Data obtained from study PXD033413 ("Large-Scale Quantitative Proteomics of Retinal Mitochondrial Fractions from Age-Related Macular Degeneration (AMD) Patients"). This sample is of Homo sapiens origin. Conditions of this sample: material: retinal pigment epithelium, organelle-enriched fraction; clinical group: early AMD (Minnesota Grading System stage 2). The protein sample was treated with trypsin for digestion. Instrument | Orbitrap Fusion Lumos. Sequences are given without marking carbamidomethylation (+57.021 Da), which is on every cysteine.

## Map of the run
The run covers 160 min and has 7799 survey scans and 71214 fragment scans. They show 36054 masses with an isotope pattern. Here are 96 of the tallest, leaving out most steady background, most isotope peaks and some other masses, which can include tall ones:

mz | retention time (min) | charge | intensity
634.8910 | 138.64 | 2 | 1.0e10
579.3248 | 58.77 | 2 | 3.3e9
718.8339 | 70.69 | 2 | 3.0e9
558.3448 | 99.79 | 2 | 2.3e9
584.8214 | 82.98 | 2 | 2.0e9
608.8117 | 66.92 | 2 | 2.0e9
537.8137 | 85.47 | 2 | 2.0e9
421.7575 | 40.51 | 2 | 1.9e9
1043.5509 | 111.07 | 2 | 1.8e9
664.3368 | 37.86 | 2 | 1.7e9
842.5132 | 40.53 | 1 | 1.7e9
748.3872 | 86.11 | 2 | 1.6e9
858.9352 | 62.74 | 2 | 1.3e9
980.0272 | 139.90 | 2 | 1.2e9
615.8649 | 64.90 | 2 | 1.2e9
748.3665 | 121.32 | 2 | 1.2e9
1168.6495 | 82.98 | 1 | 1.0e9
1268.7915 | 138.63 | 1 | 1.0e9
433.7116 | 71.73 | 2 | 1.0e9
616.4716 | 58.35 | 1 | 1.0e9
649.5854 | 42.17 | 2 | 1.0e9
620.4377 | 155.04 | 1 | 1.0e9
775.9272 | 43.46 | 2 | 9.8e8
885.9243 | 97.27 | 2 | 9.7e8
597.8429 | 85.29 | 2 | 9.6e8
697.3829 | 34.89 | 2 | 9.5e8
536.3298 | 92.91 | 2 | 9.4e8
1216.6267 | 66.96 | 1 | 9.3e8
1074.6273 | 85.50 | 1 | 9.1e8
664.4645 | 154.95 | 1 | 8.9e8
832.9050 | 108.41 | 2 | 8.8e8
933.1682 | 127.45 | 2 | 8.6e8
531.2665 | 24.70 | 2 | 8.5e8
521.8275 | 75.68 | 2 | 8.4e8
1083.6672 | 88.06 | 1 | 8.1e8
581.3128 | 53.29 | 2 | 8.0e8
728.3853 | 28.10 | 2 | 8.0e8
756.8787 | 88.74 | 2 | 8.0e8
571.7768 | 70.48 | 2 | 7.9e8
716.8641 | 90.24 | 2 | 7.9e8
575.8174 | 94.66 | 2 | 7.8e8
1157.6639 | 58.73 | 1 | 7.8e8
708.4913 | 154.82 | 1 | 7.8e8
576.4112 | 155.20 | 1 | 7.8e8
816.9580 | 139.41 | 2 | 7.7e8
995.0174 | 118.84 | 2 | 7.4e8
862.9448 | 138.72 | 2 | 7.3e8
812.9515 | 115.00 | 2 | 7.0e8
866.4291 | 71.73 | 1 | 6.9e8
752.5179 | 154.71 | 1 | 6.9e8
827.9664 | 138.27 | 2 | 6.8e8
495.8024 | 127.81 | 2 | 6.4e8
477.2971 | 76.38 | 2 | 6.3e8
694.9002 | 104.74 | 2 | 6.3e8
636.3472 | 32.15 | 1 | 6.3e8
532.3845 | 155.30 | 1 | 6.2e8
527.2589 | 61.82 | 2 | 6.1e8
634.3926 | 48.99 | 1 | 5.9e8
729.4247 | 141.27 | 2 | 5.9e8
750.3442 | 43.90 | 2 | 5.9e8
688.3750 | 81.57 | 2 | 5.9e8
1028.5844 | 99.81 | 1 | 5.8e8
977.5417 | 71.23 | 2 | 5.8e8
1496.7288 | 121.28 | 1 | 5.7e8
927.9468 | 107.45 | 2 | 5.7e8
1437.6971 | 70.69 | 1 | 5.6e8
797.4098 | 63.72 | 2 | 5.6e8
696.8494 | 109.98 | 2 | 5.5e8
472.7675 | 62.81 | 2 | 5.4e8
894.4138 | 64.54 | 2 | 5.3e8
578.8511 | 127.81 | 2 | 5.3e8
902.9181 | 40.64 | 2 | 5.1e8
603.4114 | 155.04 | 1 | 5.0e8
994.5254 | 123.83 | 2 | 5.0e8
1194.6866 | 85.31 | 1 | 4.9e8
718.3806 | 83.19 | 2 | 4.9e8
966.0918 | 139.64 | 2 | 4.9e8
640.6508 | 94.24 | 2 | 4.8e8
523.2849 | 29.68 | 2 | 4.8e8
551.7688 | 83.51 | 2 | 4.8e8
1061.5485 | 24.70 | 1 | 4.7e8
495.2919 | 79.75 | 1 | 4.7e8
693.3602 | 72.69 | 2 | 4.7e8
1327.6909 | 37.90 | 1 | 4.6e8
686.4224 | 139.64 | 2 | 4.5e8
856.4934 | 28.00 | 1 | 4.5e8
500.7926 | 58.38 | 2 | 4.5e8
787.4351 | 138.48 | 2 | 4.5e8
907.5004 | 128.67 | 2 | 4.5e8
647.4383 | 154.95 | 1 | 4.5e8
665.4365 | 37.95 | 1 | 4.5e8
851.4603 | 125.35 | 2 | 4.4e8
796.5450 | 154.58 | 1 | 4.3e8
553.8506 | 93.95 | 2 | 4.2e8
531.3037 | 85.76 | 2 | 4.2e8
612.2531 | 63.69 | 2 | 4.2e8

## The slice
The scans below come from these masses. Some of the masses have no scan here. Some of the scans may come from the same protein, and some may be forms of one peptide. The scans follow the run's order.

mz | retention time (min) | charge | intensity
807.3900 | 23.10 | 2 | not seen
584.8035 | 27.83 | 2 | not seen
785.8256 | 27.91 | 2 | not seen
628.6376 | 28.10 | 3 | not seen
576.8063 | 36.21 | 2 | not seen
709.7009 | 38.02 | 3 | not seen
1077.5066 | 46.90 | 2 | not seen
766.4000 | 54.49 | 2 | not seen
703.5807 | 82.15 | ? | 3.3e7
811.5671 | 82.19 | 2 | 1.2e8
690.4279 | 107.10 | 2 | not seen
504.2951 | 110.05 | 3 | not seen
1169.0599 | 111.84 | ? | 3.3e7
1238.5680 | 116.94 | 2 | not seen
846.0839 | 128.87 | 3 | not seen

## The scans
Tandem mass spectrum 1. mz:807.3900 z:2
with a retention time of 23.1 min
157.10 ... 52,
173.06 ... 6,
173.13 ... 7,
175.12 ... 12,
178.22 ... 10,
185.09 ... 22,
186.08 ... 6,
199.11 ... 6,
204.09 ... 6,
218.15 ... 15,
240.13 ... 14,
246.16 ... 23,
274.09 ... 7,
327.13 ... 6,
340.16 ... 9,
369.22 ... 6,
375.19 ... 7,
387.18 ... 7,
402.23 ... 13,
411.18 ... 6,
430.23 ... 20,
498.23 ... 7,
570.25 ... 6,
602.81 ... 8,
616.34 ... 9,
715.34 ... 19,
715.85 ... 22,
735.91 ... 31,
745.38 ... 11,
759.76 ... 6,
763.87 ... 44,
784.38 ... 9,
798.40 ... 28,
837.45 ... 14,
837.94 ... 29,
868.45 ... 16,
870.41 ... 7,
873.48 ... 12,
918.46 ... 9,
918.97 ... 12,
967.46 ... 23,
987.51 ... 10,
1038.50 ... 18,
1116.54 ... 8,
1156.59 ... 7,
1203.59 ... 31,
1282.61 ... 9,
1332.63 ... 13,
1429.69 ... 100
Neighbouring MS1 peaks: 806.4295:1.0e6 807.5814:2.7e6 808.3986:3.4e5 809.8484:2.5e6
Identified fragments: 157.10 (a2), 175.12 (y1), 185.09 (b2), 246.16 (y2), 375.19 (y3), 411.18 (b4), 498.23 (b5), 616.34 (y5), 715.34 (y12(2+)), 715.85 (y12(2+) M+1), 745.38 (y6), 763.87 (y13(2+)), 798.40 (precursor-H2O(2+)), 873.48 (y7), 987.51 (y8), 1203.59 (y10), 1332.63 (y11), 1429.69 (y12)
Peptide: SPPESENKEQLEAR, very strong

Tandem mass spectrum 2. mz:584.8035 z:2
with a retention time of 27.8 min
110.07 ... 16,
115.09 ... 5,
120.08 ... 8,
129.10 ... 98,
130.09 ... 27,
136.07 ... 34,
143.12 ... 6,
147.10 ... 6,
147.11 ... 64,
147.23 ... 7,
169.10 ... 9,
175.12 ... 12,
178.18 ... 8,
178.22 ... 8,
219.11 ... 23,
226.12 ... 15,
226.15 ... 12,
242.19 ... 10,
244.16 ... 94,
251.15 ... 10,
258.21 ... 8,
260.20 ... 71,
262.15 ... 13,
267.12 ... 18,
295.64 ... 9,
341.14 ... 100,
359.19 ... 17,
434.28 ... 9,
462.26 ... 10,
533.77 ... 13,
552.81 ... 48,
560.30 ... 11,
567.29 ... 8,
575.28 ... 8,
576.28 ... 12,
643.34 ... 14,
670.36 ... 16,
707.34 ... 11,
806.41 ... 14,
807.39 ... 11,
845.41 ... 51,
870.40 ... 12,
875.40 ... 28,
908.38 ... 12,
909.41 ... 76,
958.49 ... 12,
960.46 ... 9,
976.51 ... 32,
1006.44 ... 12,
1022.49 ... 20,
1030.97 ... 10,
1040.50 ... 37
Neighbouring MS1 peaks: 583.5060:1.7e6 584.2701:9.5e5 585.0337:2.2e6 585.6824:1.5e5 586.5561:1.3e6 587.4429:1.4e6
Identified fragments: 129.10 (y1-H2O), 130.09 (y1-NH3), 136.07 (imm. Y), 147.11 (y1), 169.10 (b2-NH3), 242.19 (y2-H2O), 260.20 (y2), 462.26 (b4), 552.81 (precursor-CH4SO(2+)), 560.30 (y5), 576.28 (precursor-NH3(2+)), 643.34 (y6-CH4SO), 707.34 (y6), 845.41 (b8-CH4SO), 870.40 (y7), 909.41 (b8), 958.49 (b9-CH4SO), 1022.49 (b9), 1040.50 (y9)
Peptide: KGLYM[Oxidation]ANDLK, very strong

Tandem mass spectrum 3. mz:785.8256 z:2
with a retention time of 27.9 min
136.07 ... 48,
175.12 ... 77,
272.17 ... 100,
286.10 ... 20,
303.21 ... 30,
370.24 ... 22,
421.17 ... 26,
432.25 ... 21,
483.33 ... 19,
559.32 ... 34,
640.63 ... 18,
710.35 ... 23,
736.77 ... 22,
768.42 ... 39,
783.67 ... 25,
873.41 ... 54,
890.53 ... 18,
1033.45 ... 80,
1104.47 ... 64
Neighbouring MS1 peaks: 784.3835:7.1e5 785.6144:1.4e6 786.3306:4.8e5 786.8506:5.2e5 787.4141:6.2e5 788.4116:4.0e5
Identified fragments: 136.07 (imm. Y), 175.12 (y1), 286.10 (b3-H2O), 303.21 (y2), 432.25 (y3), 710.35 (y5), 873.41 (y6), 1033.45 (y7), 1104.47 (y8)
Peptide: ESSYACYYDEKR, very strong

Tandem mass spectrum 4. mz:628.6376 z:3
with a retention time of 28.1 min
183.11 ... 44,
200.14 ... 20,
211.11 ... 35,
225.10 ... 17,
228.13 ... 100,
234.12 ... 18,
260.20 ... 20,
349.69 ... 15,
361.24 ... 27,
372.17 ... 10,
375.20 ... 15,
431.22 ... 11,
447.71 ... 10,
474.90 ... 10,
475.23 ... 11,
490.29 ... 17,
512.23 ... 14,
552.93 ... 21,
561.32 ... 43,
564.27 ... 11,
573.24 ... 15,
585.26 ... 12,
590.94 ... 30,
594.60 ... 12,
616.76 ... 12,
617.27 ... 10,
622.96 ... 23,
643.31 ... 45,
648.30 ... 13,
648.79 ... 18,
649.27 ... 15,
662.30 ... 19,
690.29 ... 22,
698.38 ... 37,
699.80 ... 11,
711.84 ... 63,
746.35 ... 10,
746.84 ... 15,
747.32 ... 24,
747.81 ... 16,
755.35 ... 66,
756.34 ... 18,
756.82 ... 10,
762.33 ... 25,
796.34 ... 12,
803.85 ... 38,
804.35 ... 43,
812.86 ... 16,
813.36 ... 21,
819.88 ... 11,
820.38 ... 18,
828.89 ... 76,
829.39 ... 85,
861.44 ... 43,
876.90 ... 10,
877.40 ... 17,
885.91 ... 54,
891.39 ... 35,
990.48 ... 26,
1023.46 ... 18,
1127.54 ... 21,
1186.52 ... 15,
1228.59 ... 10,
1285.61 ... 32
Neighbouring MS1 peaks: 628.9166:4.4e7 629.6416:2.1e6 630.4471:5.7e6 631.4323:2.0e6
Identified fragments: 200.14 (a2), 211.11 (b2-NH3), 225.10 (SH internal), 228.13 (b2), 260.20 (y2), 349.69 (y6(2+)), 361.24 (y3), 372.17 (FSH internal), 375.20 (b3), 431.22 (y7(2+)), 447.71 (b8(2+)), 490.29 (y4), 512.23 (b9(2+)), 552.93 (y14(3+)), 561.32 (y5), 564.27 (y9(2+)), 590.94 (y15(3+)), 622.96 (precursor-NH3(3+)), 643.31 (y11(2+)), 662.30 (b11(2+)), 698.38 (y6), 711.84 (y12(2+)), 746.35 (y13-H2O(2+)), 746.84 (y13-NH3(2+)), 755.35 (y13(2+)), 762.33 (b13(2+)), 803.85 (b14-H2O(2+)), 804.35 (b14-NH3(2+)), 812.86 (b14(2+)), 813.36 (b14(2+) M+1), 819.88 (y14-H2O(2+)), 820.38 (y14-NH3(2+)), 828.89 (y14(2+)), 829.39 (y14(2+) M+1), 861.44 (y7), 876.90 (y15-H2O(2+)), 877.40 (b8-NH3), 885.91 (y15(2+)), 990.48 (y8), 1023.46 (b9), 1127.54 (y9), 1186.52 (b10), 1228.59 (y10), 1285.61 (y11)
Peptide: LNFSHGTHEYHAETIK, very strong

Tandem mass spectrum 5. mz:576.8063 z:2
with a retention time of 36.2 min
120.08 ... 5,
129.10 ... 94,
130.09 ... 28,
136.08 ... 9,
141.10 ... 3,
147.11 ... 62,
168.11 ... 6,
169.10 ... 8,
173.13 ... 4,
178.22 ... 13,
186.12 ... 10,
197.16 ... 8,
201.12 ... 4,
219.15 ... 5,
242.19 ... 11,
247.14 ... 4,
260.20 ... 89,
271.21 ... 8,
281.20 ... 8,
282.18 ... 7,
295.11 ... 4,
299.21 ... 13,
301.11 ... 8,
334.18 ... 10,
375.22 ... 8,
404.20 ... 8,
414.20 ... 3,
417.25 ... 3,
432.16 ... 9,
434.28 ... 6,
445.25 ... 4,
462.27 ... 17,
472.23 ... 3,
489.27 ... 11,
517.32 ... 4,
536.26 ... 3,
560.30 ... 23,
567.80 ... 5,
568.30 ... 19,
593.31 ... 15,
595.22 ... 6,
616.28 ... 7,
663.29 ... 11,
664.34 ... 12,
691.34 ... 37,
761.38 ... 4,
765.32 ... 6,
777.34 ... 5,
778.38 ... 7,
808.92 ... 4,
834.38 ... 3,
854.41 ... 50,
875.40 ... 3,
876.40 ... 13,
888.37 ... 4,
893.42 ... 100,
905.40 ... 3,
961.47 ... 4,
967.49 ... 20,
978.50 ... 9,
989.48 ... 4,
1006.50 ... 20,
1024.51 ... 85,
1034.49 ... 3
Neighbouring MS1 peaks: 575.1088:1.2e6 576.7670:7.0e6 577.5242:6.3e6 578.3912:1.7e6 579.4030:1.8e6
Against scan 2, this peptide measures about 15.99 Da lighter. Shared peaks include that scan's b4, y1, y2 and y5. Shifted by that mass: scan 2's b8 to 893.42, b9 to 1006.50, y6 to 691.34, y7 to 854.41, y9 to 1024.51.
Identified fragments: 129.10 (y1-H2O), 130.09 (y1-NH3), 136.08 (imm. Y), 147.11 (y1), 168.11 (b2-H2O), 169.10 (b2-NH3), 186.12 (b2), 242.19 (y2-H2O), 260.20 (y2), 271.21 (a3), 281.20 (b3-H2O), 282.18 (b3-NH3), 295.11 (YM internal), 299.21 (b3), 301.11 (AND internal), 334.18 (GLY internal), 375.22 (y3), 414.20 (ANDL internal), 432.16 (MAND internal), 434.28 (a4), 445.25 (b4-NH3), 462.27 (b4), 489.27 (y4), 560.30 (y5), 567.80 (precursor-H2O(2+)), 568.30 (precursor-NH3(2+)), 593.31 (b5), 664.34 (b6), 691.34 (y6), 778.38 (b7), 854.41 (y7), 875.40 (b8-H2O), 876.40 (b8-NH3), 893.42 (b8), 967.49 (y8), 978.50 (a9), 989.48 (b9-NH3), 1006.50 (b9), 1024.51 (y9)
Peptide: KGLYMANDLK, very strong

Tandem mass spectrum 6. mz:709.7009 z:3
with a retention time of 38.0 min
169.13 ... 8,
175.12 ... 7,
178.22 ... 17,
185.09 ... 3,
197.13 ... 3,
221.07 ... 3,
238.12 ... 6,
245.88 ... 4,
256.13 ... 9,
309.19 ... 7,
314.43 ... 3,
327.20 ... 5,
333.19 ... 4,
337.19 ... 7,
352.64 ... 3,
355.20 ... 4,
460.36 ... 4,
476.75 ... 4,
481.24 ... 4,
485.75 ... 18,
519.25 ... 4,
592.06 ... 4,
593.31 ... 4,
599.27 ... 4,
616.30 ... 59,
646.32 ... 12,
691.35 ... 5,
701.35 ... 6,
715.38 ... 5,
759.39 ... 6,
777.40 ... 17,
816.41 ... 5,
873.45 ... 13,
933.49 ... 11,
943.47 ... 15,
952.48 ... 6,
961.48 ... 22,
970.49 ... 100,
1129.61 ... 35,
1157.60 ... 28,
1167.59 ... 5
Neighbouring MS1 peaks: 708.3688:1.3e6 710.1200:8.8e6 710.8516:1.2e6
Identified fragments: 169.13 (PV-CO internal), 175.12 (y1), 185.09 (PS internal), 197.13 (PV internal), 238.12 (APS-H2O internal), 256.13 (APS internal), 355.20 (VPGT internal), 476.75 (y10-H2O(2+)), 481.24 (b10(2+)), 485.75 (y10(2+)), 519.25 (y5), 593.31 (b6), 599.27 (y6-NH3), 616.30 (y6), 715.38 (y7), 759.39 (b8-H2O), 777.40 (b8), 816.41 (y8), 873.45 (y9), 933.49 (a10), 943.47 (b10-H2O), 952.48 (y10-H2O), 961.48 (b10), 970.49 (y10), 1129.61 (a12), 1157.60 (b12)
Peptide: GNPRPAPSPSPVPGTVPGASER, strong

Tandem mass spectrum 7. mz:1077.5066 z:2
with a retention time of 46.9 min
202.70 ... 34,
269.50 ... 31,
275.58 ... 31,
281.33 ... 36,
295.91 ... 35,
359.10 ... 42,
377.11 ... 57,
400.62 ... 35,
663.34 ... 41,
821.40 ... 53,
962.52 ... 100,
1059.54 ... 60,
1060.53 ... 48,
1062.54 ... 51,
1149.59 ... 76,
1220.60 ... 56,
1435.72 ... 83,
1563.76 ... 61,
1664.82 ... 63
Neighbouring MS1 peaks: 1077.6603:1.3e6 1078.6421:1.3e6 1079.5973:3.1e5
Identified fragments: 359.10 (b3-H2O), 377.11 (b3), 663.34 (y7), 821.40 (y9), 1062.54 (y11), 1149.59 (y12), 1220.60 (y13), 1435.72 (y15), 1563.76 (y16), 1664.82 (y17)
Peptide: CSELTQSQASLQSASSVGSAR, strong

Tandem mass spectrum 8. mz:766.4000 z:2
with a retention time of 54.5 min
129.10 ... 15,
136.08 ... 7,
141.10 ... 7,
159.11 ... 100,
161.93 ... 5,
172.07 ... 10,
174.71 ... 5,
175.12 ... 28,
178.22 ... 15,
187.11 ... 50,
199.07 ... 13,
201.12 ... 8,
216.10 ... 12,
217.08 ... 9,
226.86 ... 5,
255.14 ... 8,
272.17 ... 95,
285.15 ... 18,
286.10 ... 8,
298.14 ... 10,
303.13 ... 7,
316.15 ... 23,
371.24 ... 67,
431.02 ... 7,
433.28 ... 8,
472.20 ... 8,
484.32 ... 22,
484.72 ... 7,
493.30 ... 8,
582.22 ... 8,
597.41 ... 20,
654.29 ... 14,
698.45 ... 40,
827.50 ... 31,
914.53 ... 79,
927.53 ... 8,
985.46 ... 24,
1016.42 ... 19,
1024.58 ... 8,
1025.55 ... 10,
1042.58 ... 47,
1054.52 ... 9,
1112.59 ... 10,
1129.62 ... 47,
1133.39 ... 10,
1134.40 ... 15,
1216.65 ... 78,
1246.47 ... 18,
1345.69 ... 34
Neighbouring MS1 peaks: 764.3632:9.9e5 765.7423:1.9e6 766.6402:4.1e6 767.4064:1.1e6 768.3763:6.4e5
Identified fragments: 159.11 (a2), 175.12 (y1), 187.11 (b2), 199.07 (ES-H2O internal), 216.10 (SQ internal), 217.08 (ES internal), 255.14 (y2-NH3), 272.17 (y2), 298.14 (b3-H2O), 303.13 (SSQ internal), 316.15 (b3), 371.24 (y3), 472.20 (b5-H2O), 484.32 (y4), 597.41 (y5), 698.45 (y6), 827.50 (y7), 914.53 (y8), 1024.58 (y9-H2O), 1042.58 (y9), 1112.59 (y10-NH3), 1129.62 (y10), 1216.65 (y11), 1345.69 (y12)
Peptide: SVESSQSETLIVPR, very strong

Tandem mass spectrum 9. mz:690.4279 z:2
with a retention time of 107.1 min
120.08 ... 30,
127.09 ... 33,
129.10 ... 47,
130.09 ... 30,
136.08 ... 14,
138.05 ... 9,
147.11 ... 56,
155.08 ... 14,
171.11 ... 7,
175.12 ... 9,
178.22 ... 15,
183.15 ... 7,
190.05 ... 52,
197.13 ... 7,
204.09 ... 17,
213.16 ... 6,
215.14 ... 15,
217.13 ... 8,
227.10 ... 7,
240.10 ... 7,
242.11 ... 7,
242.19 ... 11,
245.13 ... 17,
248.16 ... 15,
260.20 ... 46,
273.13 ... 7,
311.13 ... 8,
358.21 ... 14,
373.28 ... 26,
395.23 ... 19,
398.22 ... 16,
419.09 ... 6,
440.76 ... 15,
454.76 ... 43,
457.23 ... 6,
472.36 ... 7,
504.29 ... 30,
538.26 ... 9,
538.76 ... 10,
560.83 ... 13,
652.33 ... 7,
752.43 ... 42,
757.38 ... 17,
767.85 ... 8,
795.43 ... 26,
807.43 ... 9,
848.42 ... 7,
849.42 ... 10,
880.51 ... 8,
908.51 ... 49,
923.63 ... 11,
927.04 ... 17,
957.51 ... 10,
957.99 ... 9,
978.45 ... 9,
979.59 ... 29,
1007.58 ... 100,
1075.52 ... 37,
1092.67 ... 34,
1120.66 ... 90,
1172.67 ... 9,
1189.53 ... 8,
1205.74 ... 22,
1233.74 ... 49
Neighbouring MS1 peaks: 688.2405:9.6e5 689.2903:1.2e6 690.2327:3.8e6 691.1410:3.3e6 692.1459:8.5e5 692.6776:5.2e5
Identified fragments: 129.10 (y1-H2O), 130.09 (y1-NH3), 147.11 (y1), 213.16 (LV internal), 242.19 (y2-H2O), 260.20 (y2), 273.13 (a2), 373.28 (y3), 398.22 (b6(2+)), 454.76 (b7(2+)), 457.23 (b3), 504.29 (b8(2+)), 560.83 (b9(2+)), 795.43 (b6), 880.51 (a7), 908.51 (b7), 923.63 (y8), 979.59 (a8), 1007.58 (b8), 1092.67 (a9), 1120.66 (b9), 1205.74 (a10), 1233.74 (b10)
Peptide: NWRPQLLVLLK, very strong

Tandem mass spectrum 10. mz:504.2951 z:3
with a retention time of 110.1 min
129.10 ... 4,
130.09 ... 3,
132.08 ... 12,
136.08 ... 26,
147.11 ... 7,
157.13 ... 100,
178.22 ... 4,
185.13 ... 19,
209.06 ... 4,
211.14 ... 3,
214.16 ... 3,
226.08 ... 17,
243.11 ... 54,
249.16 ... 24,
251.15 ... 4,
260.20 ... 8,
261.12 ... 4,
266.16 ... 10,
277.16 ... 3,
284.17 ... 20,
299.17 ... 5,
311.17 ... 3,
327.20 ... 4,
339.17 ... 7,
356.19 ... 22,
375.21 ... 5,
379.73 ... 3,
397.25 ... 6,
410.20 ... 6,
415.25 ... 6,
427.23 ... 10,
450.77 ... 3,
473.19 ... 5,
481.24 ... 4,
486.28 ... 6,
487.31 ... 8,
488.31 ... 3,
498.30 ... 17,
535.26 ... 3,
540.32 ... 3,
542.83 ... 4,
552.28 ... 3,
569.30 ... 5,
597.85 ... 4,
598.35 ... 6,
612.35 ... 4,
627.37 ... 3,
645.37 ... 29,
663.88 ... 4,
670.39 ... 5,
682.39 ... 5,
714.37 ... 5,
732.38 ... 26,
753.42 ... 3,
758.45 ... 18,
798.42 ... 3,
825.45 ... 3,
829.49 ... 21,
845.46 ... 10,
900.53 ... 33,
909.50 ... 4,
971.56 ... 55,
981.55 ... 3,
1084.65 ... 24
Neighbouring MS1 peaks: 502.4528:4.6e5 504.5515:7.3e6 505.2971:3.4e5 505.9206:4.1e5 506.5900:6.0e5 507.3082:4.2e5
Identified fragments: 129.10 (y1-H2O), 130.09 (y1-NH3), 147.11 (y1), 157.13 (a2), 185.13 (b2), 243.11 (NQ internal), 251.15 (IH internal), 266.16 (y2-H2O), 284.17 (y2), 299.17 (b3), 327.20 (IAAA internal), 356.19 (INQ internal), 379.73 (y6(2+)), 397.25 (y3), 410.20 (b4-NH3), 415.25 (y7(2+)), 427.23 (b4), 450.77 (y8(2+)), 486.28 (y9(2+)), 498.30 (y4), 540.32 (b5), 542.83 (y10(2+)), 597.85 (y11-H2O(2+)), 598.35 (y11-NH3(2+)), 627.37 (y5-H2O), 645.37 (y5), 663.88 (y12(2+)), 682.39 (b7), 753.42 (b8), 758.45 (y6), 829.49 (y7), 900.53 (y8), 971.56 (y9), 1084.65 (y10)
Peptide: AINQIAAALFTIHK, very strong

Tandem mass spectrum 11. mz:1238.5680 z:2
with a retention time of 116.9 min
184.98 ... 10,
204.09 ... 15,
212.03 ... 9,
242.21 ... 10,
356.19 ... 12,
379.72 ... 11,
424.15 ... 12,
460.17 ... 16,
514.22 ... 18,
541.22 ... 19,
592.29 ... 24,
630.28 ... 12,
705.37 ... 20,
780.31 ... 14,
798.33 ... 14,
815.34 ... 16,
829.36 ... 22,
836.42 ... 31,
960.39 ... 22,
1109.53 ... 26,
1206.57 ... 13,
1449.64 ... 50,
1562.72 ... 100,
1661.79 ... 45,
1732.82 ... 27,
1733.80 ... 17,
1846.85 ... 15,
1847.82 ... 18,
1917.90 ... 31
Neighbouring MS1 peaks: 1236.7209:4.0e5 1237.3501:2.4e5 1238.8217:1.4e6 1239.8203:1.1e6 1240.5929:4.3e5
Identified fragments: 356.19 (VANA internal), 460.17 (b5), 541.22 (b6-H2O), 592.29 (y6), 630.28 (b7), 705.37 (y7), 798.33 (b9-NH3), 815.34 (b9), 836.42 (y8), 1109.53 (y10), 1206.57 (y11-H2O), 1449.64 (y14), 1562.72 (y15), 1661.79 (y16), 1732.82 (y17), 1846.85 (y18), 1917.90 (y19)
Peptide: AEGSDVANAVLD[Dehydrated]GADCIMLSGETAK, weak; AEGSDVANAVLDGAD[Dehydrated]CIMLSGETAK, weak
Localization is not certain.

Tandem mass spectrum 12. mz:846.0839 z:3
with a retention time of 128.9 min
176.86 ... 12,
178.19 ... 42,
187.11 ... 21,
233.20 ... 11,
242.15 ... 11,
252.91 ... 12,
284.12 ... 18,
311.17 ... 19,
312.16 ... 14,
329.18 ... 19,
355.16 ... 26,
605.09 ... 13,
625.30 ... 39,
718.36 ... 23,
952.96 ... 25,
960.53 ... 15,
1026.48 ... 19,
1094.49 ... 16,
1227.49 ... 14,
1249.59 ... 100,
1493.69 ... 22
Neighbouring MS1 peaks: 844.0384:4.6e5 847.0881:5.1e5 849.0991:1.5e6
Identified fragments: 242.15 (b3), 952.96 (y16(2+)), 960.53 (y9), 1249.59 (b12)
Peptide: LGAGQFGEVWM[Oxidation]GYYNNSTKVAVK via the M+1 peak, weak

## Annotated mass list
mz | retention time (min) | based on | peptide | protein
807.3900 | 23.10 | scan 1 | SPPESENKEQLEAR | SQLE
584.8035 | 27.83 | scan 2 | KGLYM[Oxidation]ANDLK | GSTK1
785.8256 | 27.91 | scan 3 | ESSYACYYDEKR | LGMN
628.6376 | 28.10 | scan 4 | LNFSHGTHEYHAETIK | PKM
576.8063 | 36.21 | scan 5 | KGLYMANDLK | GSTK1
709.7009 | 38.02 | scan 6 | GNPRPAPSPSPVPGTVPGASER | SLC7A10
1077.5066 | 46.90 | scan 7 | CSELTQSQASLQSASSVGSAR | ABCA2
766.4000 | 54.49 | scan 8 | SVESSQSETLIVPR | GOLGA4
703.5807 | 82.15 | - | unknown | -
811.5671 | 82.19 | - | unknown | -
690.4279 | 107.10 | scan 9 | NWRPQLLVLLK | SLC12A4 (or a close relative)
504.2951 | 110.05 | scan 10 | AINQIAAALFTIHK | NCKAP1
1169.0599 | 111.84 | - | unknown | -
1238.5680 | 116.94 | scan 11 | AEGSDVANAVLD[Dehydrated]GADCIMLSGETAK (site uncertain) | PKM
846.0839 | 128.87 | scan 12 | LGAGQFGEVWM[Oxidation]GYYNNSTKVAVK via the M+1 peak (uncertain) | LYN, if the peptide is right

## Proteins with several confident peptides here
- Scans 4 and 11: 2 peptides of Pyruvate kinase PKM (PKM, P14618). These scans cover residues 74-89 and 343-367 of its 531 residues.